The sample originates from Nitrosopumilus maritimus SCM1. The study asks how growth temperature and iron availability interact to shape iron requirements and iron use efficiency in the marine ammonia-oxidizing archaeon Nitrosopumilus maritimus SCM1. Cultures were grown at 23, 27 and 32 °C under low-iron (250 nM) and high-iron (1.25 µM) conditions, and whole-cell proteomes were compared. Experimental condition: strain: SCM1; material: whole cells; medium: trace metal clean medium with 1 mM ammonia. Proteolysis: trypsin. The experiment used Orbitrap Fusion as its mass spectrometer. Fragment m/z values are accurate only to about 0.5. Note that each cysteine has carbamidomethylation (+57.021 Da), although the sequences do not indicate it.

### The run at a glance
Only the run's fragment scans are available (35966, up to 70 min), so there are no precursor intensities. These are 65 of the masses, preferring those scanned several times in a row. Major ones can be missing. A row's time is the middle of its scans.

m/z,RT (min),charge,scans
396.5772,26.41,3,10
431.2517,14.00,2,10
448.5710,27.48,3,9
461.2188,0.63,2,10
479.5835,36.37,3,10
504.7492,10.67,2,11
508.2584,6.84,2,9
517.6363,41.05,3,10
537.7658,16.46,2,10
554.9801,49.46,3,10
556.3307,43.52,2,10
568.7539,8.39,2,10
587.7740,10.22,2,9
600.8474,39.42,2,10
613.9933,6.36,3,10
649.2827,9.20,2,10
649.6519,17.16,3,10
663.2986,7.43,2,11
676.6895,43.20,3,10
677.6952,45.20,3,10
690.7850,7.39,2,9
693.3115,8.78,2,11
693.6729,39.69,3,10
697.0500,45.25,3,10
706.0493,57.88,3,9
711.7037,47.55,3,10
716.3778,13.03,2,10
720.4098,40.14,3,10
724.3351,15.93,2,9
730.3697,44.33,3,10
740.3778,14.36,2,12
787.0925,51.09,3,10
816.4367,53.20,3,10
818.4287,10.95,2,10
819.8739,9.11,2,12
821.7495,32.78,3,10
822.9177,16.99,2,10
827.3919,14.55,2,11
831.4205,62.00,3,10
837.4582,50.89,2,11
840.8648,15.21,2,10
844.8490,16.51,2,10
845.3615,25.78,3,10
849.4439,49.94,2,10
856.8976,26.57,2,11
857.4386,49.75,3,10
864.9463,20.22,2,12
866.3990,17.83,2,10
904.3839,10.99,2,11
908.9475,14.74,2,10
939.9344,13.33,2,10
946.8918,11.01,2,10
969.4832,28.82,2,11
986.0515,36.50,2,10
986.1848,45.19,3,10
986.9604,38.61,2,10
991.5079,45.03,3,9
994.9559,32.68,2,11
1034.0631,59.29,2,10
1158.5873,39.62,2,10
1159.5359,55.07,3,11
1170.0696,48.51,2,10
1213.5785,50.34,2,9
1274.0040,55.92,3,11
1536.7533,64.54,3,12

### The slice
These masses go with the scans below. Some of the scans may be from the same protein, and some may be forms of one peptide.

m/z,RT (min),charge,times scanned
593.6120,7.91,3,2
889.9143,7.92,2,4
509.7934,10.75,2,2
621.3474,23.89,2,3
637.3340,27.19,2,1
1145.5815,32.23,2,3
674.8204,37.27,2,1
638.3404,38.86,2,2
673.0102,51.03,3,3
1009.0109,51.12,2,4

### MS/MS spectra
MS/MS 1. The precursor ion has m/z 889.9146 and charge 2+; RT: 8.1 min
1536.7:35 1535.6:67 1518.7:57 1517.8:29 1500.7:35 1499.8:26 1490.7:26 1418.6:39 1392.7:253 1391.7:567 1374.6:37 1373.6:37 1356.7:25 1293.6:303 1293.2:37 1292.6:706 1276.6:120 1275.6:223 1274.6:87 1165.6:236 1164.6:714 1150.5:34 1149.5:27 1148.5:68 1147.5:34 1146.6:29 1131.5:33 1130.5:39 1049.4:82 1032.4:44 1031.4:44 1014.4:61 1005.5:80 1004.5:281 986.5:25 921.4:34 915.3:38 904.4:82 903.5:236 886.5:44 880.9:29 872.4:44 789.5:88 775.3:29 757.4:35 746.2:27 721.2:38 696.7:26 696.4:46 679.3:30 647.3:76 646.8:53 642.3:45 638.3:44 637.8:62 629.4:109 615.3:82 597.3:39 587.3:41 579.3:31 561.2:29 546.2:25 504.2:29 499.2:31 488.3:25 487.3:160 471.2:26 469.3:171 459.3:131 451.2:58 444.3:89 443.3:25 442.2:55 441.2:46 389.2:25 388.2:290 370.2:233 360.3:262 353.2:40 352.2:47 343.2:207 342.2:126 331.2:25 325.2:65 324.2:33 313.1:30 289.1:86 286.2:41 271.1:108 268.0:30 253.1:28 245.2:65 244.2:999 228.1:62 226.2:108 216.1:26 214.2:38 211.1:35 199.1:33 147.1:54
Peak annotations: {"y2": 244.2, "y10": 1164.6, "y11": 1292.6, "y12": 1391.7, "b5": 388.2, "y9": 1004.5, "a5": 360.3, "y12 M+1": 1392.7, "y8": 903.5, "y10 M+1": 1165.6, "b5-H2O": 370.2, "y11-NH3": 1275.6, "y3": 343.2, "b6-H2O": 469.3, "b6": 487.3, "a6": 459.3, "y11-NH3 M+1": 1276.6, "y6": 629.4, "b4-H2O": 271.1, "y2-H2O": 226.2, "y4": 444.3, "y7": 789.5, "y11-H2O": 1274.6, "b4": 289.1, "b7": 615.3, "y8 M+1": 904.4, "y9 M+1": 1005.5, "b15": 1535.6, "y3-H2O": 325.2, "b15-NH3": 1518.7, "y1": 147.1, "y11²⁺": 646.8, "y12²⁺": 696.4, "y8-NH3": 886.5, "a7": 587.3, "b7-H2O": 597.3, "b14-H2O": 1418.6, "b3-H2O": 214.2, "y12-H2O": 1373.6, "b8-H2O": 757.4, "b15 M+1": 1536.7, "y10-NH3": 1147.5, "b11": 1150.5, "b8": 775.3, "b15-H2O": 1517.8, "y10-H2O": 1146.6, "y13": 1490.7, "b5 M+1": 389.2, "y9-H2O": 986.5, "b6 M+1": 488.3}
Candidates: {"GSSGVVQCTNCGQTVPK": 0.99}

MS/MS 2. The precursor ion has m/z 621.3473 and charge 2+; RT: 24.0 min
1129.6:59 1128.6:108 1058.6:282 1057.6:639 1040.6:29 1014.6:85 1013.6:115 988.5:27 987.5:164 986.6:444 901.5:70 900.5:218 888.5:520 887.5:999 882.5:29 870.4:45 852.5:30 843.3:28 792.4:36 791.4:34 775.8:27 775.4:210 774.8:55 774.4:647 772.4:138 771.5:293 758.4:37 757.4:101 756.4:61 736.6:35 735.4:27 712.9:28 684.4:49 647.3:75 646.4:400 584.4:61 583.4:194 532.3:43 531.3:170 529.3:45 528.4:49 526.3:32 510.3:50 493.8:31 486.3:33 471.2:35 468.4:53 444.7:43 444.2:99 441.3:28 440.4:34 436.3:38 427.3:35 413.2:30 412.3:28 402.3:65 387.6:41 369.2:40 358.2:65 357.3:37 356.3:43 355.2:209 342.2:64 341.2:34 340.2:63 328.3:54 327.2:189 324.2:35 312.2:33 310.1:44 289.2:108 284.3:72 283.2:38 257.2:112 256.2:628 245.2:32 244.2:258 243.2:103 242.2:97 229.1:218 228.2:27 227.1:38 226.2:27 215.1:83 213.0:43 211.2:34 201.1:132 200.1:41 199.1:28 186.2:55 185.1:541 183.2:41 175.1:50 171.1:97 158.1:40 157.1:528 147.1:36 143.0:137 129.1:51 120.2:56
Peak annotations: {"y7": 887.5, "y6": 774.4, "y9": 1057.6, "b3": 256.2, "b2": 185.1, "a2": 157.1, "y7 M+1": 888.5, "y8": 986.6, "y5": 646.4, "y9 M+1": 1058.6, "b4": 355.2, "a4": 327.2, "y4": 531.3, "y8 M+1": 987.5, "y2": 289.2, "y6-NH3": 757.4, "y7²⁺": 444.2, "y5 M+1": 647.3, "y3": 402.3, "y6-H2O": 756.4, "b5": 468.4, "y1": 175.1, "y7-NH3": 870.4, "b4 M+1": 356.3, "y4 M+1": 532.3, "y6-NH3 M+1": 758.4, "a5": 440.4, "y9-NH3": 1040.6}
Candidates: {"AIAVLQDEINR": 0.99}

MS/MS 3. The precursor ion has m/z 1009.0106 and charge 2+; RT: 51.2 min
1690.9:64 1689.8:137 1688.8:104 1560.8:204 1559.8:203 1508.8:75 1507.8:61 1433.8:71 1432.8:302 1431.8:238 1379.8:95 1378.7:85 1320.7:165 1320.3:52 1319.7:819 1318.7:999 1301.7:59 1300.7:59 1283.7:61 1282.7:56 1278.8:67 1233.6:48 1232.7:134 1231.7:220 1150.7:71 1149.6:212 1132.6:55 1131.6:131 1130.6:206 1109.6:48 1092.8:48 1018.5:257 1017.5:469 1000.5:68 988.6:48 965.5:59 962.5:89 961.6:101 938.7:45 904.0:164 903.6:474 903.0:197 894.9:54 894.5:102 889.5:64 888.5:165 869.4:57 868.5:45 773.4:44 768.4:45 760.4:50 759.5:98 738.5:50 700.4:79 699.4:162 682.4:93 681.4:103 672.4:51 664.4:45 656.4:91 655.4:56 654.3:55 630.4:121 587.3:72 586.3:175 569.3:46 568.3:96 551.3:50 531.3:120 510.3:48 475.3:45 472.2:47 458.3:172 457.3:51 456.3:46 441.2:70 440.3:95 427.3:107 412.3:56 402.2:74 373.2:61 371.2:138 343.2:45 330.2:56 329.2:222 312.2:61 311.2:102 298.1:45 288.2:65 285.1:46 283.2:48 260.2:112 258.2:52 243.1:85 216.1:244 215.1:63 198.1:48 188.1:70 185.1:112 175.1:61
Peak annotations: {"y11": 1318.7, "y11 M+1": 1319.7, "y8": 1017.5, "y8 M+1": 1018.5, "b2": 216.1, "y12": 1431.8, "b3": 329.2, "y10": 1231.7, "y9": 1130.6, "y13 M+1": 1560.8, "y13": 1559.8, "b5": 586.3, "b4": 458.3, "y7": 888.5, "b6": 699.4, "y10 M+1": 1232.7, "y9 M+1": 1131.6, "y5": 630.4, "y4": 531.3, "y14": 1688.8, "b6-H2O": 681.4, "b3-H2O": 311.2, "y6": 759.5, "b5-H2O": 568.3, "b4-H2O": 440.3, "b6 M+1": 700.4, "y3": 402.2, "b5 M+1": 587.3, "a2": 188.1, "y2": 288.2, "y7 M+1": 889.5, "y1": 175.1, "y11-H2O": 1300.7, "b8-H2O": 869.4, "y6 M+1": 760.4, "b2-H2O": 198.1, "b7-H2O": 768.4}
Candidates: {"NTLEQISTIEEEVENLR": 0.99}

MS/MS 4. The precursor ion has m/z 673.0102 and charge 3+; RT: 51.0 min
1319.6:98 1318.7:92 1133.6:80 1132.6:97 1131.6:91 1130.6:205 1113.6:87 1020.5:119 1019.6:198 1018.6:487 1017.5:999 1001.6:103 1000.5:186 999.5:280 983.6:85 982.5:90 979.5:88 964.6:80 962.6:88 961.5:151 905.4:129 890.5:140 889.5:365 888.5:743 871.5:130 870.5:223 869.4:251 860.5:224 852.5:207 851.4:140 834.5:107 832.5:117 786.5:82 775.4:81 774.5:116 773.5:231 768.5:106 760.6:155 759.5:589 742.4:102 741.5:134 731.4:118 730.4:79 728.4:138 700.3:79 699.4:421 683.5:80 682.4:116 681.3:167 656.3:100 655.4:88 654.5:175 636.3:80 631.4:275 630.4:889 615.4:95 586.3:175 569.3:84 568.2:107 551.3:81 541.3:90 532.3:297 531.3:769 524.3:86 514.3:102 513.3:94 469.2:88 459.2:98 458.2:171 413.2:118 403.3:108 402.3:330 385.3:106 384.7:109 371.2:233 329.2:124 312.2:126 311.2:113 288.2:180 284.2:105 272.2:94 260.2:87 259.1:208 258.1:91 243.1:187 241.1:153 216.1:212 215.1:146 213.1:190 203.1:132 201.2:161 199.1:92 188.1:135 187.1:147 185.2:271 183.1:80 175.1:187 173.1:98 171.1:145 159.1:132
Same neutral mass as scan 3, at another charge and at about the same time. Recurring here: scan 3's y3, y4, y5, y6, y7, y8, y9 and y11.
Peak annotations: {"y8": 1017.5, "y5": 630.4, "y4": 531.3, "y7": 888.5, "y6": 759.5, "y8 M+1": 1018.6, "b6": 699.4, "y7 M+1": 889.5, "y3": 402.3, "y4 M+1": 532.3, "y5 M+1": 631.4, "b2": 216.1, "y9": 1130.6, "y1": 175.1, "y2": 288.2, "b5": 586.3, "b4": 458.2, "y6 M+1": 760.6, "y6-H2O": 741.5, "b3-NH3": 312.2, "b3": 329.2, "b3-H2O": 311.2, "y3 M+1": 403.3, "b7-H2O": 768.5, "y3-NH3": 385.3, "y4-NH3": 514.3, "y4-H2O": 513.3, "b2-NH3": 199.1, "y11": 1318.7, "y9 M+1": 1131.6, "b7": 786.5, "b6 M+1": 700.3}
Candidates: {"NTLEQISTIEEEVENLR": 0.99}

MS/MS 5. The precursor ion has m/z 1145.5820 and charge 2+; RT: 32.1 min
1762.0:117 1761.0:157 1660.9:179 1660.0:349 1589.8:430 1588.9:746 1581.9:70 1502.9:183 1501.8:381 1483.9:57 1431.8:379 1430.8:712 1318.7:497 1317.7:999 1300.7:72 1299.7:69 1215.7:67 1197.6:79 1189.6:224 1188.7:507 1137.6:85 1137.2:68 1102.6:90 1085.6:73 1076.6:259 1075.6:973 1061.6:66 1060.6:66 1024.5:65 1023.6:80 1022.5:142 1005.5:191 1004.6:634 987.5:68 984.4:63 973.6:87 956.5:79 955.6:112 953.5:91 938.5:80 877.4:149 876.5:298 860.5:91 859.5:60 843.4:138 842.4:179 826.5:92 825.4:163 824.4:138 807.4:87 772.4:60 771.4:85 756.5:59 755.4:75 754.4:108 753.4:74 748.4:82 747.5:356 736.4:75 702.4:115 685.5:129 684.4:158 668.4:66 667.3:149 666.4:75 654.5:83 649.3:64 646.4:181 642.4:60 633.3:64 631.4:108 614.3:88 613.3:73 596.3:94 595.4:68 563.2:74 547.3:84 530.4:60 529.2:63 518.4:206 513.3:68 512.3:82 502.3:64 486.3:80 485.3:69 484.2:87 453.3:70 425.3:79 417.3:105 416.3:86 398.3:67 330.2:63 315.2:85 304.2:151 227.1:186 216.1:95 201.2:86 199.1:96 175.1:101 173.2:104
Peak annotations: {"y11": 1317.7, "y9": 1075.6, "y14": 1588.9, "y12": 1430.8, "y8": 1004.6, "y10": 1188.7, "y11 M+1": 1318.7, "y14 M+1": 1589.8, "y13": 1501.8, "y12 M+1": 1431.8, "y6": 747.5, "y15": 1660.0, "y7": 876.5, "y9 M+1": 1076.6, "y10 M+1": 1189.6, "y4": 518.4, "y8 M+1": 1005.5, "y13 M+1": 1502.9, "y5": 646.4, "y15 M+1": 1660.9, "b9-H2O": 842.4, "b7-H2O": 684.4, "y16": 1761.0, "y2": 304.2, "y7 M+1": 877.4, "y16 M+1": 1762.0, "b7": 702.4, "b10-H2O": 955.6, "b6": 631.4, "y3": 417.3, "a2": 173.2, "y1": 175.1, "b9": 860.5, "b11": 1102.6, "b6-NH3": 614.3, "b10": 973.6, "b4": 416.3, "b2": 201.2, "b3": 315.2, "b8-H2O": 771.4, "y6 M+1": 748.4, "b5-H2O": 512.3, "b12-H2O": 1197.6, "b6-H2O": 613.3, "b11-NH3": 1085.6, "y11-NH3": 1300.7, "y11-H2O": 1299.7, "y8-NH3": 987.5, "b12": 1215.7, "b4-H2O": 398.3, "a5": 502.3, "y7-NH3": 859.5, "b5": 530.4, "y13-H2O": 1483.9}
Candidates: {"SLNTNTASAIELAQETQTIER": 0.99}

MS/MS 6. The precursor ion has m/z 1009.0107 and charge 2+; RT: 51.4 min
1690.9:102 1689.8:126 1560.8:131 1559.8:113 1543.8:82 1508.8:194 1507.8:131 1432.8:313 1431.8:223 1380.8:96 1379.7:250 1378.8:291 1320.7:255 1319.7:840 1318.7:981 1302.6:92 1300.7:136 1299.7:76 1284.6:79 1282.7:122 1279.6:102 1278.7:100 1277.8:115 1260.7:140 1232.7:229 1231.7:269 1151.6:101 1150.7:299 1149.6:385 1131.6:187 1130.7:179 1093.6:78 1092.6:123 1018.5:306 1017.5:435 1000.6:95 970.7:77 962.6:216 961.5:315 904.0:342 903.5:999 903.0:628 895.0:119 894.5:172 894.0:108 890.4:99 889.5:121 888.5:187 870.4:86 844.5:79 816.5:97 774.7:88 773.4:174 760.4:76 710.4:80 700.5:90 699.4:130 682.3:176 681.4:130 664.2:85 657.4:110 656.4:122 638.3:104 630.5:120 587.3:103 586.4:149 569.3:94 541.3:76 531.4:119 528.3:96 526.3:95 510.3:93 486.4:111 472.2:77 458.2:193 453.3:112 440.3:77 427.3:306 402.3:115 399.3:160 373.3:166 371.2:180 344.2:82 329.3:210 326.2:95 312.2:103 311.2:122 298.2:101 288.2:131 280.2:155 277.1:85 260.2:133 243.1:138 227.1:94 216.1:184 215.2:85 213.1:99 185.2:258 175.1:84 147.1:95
Same precursor as scan 3 and at about the same time. Shared peaks include scan 3's y5, y7, y8, y9, y10, y11, y12 and y13.
Peak annotations: {"y11": 1318.7, "y11 M+1": 1319.7, "y8": 1017.5, "y8 M+1": 1018.5, "y10": 1231.7, "y10 M+1": 1232.7, "y12": 1431.8, "b3": 329.3, "b4": 458.2, "y7": 888.5, "b2": 216.1, "y9": 1130.7, "b6-NH3": 682.3, "b5": 586.4, "y11-H2O": 1300.7, "y2": 288.2, "y13 M+1": 1560.8, "b6-H2O": 681.4, "b6": 699.4, "b3-H2O": 311.2, "y7 M+1": 889.5, "y5": 630.5, "y4": 531.4, "y3": 402.3, "y13": 1559.8, "b5-NH3": 569.3, "b8-NH3 or y7-H2O": 870.4, "y1": 175.1, "b4-H2O": 440.3}
Candidates: {"NTLEQISTIEEEVENLR": 0.99}

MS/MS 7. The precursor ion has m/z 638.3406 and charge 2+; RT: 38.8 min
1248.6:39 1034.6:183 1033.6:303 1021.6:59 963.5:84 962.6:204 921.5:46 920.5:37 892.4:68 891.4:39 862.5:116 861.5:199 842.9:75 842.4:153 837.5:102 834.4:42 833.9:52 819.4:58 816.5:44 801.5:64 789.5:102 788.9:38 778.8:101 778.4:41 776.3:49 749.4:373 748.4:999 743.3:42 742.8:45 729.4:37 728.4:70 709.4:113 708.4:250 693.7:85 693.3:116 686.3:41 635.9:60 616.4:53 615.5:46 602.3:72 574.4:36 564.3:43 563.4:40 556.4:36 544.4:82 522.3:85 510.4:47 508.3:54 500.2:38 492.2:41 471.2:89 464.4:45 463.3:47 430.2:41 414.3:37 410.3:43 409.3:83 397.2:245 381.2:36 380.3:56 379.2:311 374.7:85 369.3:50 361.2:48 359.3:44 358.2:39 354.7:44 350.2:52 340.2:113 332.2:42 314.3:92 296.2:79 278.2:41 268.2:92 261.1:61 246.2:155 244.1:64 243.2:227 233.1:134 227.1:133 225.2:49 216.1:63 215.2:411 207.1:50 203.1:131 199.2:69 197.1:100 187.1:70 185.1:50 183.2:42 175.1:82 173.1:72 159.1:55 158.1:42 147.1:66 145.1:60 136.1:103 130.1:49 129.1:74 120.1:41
Peak annotations: {"y6": 748.4, "a2": 215.2, "y6 M+1": 749.4, "y9": 1033.6, "b4-H2O": 397.2, "b2": 243.2, "y8": 962.6, "y7": 861.5, "y9 M+1": 1034.6, "y7 M+1": 862.5, "b3": 314.3, "y4": 522.3, "y6²⁺": 374.7, "y8 M+1": 963.5, "y3": 409.3, "b3-H2O": 296.2, "y1": 147.1, "y2-NH3": 261.1, "b2-H2O": 225.2, "b5-H2O": 510.4, "y2": 278.2}
Candidates: {"ELATLPELMMK": 0.99}

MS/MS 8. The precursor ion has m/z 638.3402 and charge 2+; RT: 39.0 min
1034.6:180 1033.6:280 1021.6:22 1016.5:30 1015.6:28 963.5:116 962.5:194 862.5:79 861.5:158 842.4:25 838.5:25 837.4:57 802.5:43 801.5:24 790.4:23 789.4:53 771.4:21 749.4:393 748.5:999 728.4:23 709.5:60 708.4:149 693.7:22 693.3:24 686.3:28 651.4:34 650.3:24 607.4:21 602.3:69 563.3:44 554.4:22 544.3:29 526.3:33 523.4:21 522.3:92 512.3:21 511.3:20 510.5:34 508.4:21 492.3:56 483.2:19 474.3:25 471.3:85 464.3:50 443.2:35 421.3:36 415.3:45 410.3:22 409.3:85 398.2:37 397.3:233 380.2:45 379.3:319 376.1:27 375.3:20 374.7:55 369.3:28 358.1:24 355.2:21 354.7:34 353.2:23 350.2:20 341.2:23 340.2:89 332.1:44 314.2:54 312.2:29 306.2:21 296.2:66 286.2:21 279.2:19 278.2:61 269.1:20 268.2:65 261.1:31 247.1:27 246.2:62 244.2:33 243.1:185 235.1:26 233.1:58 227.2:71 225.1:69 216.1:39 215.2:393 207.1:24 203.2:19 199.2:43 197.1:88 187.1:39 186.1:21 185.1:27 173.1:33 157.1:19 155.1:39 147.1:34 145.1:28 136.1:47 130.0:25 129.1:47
Same precursor as scan 7 and at about the same time. The peaks in common include that scan's y1, y2, y3, y4, y6, y7, y8 and y9.
Peak annotations: {"y6": 748.5, "a2": 215.2, "y6 M+1": 749.4, "y9": 1033.6, "b4-H2O": 397.3, "y8": 962.5, "b2": 243.1, "y9 M+1": 1034.6, "y7": 861.5, "y8 M+1": 963.5, "y4": 522.3, "y3": 409.3, "y7 M+1": 862.5, "b2-H2O": 225.1, "b3-H2O": 296.2, "y2": 278.2, "b3": 314.2, "y1-H2O": 129.1, "b4": 415.3, "b4-H2O M+1": 398.2, "y1": 147.1, "y5": 651.4, "y2-NH3": 261.1, "y9-NH3": 1016.5, "y9-H2O": 1015.6, "y3 M+1": 410.3, "y4 M+1": 523.4, "a3": 286.2, "b6-H2O": 607.4}
Candidates: {"ELATLPELMMK": 0.99}

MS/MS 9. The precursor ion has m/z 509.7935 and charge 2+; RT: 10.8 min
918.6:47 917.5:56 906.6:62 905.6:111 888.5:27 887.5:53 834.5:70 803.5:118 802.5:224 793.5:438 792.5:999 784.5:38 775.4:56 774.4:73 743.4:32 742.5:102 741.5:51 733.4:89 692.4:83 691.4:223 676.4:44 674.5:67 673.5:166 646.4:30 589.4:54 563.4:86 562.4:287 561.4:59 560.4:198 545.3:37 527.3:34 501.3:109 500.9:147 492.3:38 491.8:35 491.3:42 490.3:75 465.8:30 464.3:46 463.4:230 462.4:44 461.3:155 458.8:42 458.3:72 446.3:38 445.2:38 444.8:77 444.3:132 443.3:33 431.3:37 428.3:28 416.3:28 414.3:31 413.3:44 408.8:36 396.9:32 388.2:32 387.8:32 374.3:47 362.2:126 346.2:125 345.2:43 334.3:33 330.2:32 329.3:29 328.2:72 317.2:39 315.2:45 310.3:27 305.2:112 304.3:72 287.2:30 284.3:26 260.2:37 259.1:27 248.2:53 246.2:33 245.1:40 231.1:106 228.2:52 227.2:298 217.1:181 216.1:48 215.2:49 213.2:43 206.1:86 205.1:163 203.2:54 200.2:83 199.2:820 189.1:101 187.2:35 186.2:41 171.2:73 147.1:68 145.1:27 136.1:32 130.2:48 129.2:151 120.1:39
Peak annotations: {"y7": 792.5, "a2": 199.2, "y7 M+1": 793.5, "b2": 227.2, "y5": 562.4, "y4": 463.4, "y6": 691.4, "y6-H2O": 673.5, "y1-H2O": 129.2, "prec-H2O²⁺": 500.9, "y8-H2O²⁺": 444.3, "y3": 362.2, "y6²⁺": 346.2, "y8": 905.6, "y2-NH3": 231.1, "y5 M+1": 563.4, "y6 M+1": 692.4, "y7-H2O": 774.4, "b3": 328.2, "y1": 147.1, "y8 M+1": 906.6, "y2": 248.2, "y8-H2O": 887.5, "y4 M+1": 464.3, "y3-NH3": 345.2, "y4-NH3": 446.3, "y5-NH3": 545.3, "b3-H2O": 310.3}
Candidates: {"LLTEVTNTK": 0.99}

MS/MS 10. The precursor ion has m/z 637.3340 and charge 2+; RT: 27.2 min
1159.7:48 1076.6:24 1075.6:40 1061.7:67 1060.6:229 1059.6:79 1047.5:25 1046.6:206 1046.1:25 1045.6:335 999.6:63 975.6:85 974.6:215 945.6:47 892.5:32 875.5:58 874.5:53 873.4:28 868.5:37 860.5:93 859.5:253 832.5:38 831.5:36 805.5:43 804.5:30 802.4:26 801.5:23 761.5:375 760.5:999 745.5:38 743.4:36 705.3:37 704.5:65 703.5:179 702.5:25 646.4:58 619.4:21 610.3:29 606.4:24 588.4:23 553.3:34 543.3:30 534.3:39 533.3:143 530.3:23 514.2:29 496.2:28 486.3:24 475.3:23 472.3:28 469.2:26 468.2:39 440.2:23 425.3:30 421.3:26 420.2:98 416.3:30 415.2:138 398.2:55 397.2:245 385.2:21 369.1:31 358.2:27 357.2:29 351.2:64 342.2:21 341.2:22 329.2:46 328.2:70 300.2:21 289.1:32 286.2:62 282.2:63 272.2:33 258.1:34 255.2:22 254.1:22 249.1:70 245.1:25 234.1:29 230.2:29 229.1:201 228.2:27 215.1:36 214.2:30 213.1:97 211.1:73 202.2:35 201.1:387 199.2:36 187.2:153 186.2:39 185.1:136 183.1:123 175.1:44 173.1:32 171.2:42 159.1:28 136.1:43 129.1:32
Peak annotations: {"y7": 760.5, "a2": 201.1, "y7 M+1": 761.5, "y10": 1045.6, "y8": 859.5, "b4-H2O": 397.2, "y9": 974.6, "b2": 229.1, "y6": 703.5, "y4": 533.3, "b4": 415.2, "y3": 420.2, "y8 M+1": 860.5, "y9 M+1": 975.6, "b2-H2O": 211.1, "y6 M+1": 704.5, "b3-H2O": 282.2, "y5": 646.4, "b4-H2O M+1": 398.2, "y1": 175.1, "y4 M+1": 534.3, "y7-NH3": 743.4, "b6-H2O": 553.3, "y2": 289.1, "b4 M+1": 416.3, "b7-H2O": 610.3, "b5-H2O": 496.2, "y3 M+1": 421.3, "a5": 486.3, "b3": 300.2}
Candidates: {"EVADVGGLIMNR": 0.99}

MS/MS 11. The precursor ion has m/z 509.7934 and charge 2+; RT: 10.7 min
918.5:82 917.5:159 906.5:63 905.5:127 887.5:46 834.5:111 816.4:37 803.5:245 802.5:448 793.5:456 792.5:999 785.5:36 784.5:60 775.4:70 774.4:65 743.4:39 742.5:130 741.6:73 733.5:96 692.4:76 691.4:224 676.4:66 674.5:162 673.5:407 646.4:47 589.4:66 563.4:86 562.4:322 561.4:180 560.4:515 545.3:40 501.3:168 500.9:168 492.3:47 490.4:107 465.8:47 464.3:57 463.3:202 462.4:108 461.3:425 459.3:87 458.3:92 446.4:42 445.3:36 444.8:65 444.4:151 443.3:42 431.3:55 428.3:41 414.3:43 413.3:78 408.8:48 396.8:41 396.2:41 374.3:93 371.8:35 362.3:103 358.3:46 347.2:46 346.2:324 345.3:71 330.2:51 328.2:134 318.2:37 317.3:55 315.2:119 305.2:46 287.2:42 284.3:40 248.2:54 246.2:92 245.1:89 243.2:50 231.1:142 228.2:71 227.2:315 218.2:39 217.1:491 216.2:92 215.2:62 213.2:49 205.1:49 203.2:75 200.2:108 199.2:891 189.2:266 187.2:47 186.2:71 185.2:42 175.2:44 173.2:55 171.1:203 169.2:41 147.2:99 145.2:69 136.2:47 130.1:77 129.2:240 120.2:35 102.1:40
The same precursor as scan 9 and at about the same time. The peaks in common include scan 9's y2, y3, y4, y5, y6, y6²⁺, y7 and y8.
Peak annotations: {"y7": 792.5, "a2": 199.2, "y7 M+1": 793.5, "y6²⁺": 346.2, "y5": 562.4, "b2": 227.2, "y1-H2O": 129.2, "y6": 691.4, "y4": 463.3, "prec-H2O²⁺": 500.9, "y2-NH3": 231.1, "b3": 328.2, "y8": 905.5, "y3": 362.3, "y1": 147.2, "y5 M+1": 563.4, "y6 M+1": 692.4, "y3-NH3": 345.3, "y7-NH3": 775.4, "y7-H2O": 774.4, "y8 M+1": 906.5, "y4 M+1": 464.3, "y2": 248.2, "y8-H2O": 887.5, "y5-NH3": 545.3}
Candidates: {"LLTEVTNTK": 0.99}

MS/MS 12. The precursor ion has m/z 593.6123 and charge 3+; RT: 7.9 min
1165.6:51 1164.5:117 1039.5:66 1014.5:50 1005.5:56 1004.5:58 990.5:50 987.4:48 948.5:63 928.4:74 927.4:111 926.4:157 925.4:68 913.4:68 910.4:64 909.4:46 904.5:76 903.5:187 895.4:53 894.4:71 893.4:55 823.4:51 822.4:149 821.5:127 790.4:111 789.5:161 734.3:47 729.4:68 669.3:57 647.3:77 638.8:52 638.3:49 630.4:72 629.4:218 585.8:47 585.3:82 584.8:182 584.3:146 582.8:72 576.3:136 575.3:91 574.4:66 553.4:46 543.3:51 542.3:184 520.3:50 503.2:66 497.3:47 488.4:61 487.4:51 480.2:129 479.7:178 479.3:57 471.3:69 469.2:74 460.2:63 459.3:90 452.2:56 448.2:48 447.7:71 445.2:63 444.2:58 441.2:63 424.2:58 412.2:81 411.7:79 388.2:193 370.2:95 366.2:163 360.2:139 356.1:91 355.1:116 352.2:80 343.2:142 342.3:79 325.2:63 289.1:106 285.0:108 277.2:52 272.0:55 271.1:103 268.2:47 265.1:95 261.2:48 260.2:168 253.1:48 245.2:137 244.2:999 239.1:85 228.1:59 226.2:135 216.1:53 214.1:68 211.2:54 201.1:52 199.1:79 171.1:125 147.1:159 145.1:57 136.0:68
Same neutral mass as scan 1, in a different charge state and at about the same time. Recurring here: that scan's y2, y3, y4, y6, y7, y8, y9 and y10.
Peak annotations: {"y2": 244.2, "y6": 629.4, "b5": 388.2, "y8": 903.5, "y7": 789.5, "y1": 147.1, "y3": 343.2, "a5": 360.2, "y2-H2O": 226.2, "y10": 1164.5, "b4": 289.1, "b4-H2O": 271.1, "b5-H2O": 370.2, "a6": 459.3, "y8 M+1": 904.5, "y6 M+1": 630.4, "y10²⁺": 582.8, "b3-H2O": 214.1, "y3-H2O": 325.2, "y9": 1004.5, "y4": 444.2, "b2": 145.1, "y10 M+1": 1165.6, "b10": 990.5}
Candidates: {"GSSGVVQCTNCGQTVPK": 0.99}

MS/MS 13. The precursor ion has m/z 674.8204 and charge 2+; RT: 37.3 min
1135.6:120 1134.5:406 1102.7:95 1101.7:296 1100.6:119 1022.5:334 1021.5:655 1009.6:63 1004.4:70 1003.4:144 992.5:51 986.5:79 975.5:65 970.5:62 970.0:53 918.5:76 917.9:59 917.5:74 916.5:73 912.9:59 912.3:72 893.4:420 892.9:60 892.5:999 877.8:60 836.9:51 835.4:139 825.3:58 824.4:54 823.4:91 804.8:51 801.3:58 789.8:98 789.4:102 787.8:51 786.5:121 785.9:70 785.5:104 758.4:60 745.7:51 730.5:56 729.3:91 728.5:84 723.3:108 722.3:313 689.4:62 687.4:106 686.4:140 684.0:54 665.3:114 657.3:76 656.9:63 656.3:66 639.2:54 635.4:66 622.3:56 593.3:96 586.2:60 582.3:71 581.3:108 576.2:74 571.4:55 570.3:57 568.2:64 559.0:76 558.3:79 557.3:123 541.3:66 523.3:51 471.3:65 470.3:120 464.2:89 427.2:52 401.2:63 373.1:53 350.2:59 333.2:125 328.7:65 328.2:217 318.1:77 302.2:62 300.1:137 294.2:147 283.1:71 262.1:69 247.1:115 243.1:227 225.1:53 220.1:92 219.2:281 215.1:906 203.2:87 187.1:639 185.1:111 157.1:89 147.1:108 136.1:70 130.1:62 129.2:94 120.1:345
Peak annotations: {"y8": 892.5, "b2": 215.1, "y9": 1021.5, "a2": 187.1, "y10": 1134.5, "y9 M+1": 1022.5, "y6": 722.3, "b3": 328.2, "y9-H2O": 1003.4, "y7": 835.4, "a3": 300.1, "y3": 333.2, "y10 M+1": 1135.6, "y1": 147.1, "y6 M+1": 723.3, "y5": 593.3, "y1-H2O": 129.2, "y4": 464.2, "y2": 262.1}
Candidates: {"DVIEGIEEMADK": 0.99}

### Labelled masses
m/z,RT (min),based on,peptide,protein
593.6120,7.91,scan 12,GSSGVVQCTNCGQTVPK,Ribosomal protein S26E (A9A2A8)
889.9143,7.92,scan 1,GSSGVVQCTNCGQTVPK,Ribosomal protein S26E (A9A2A8)
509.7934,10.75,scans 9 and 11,LLTEVTNTK,Phosphate transport regulator (A9A3K2)
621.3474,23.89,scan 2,AIAVLQDEINR,Phosphate transport regulator (A9A3K2)
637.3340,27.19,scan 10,EVADVGGLIMNR,Phosphate transport regulator (A9A3K2)
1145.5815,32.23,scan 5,SLNTNTASAIELAQETQTIER,Phosphate transport regulator (A9A3K2)
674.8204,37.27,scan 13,DVIEGIEEMADK,Phosphate transport regulator (A9A3K2)
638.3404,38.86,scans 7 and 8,ELATLPELMMK,Phosphate transport regulator (A9A3K2)
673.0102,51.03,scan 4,NTLEQISTIEEEVENLR,Phosphate transport regulator (A9A3K2)
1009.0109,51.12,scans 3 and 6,NTLEQISTIEEEVENLR,Phosphate transport regulator (A9A3K2)

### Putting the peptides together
- Scans 2, 3, 4, 5, 6, 7, 8, 9, 10, 11 and 13: 7 peptides of Phosphate transport regulator (Nmar_1038, A9A3K2). These scans cover residues 14-24, 31-41, 49-65, 71-82, 143-163, 176-184 and 191-202 of its 217 residues.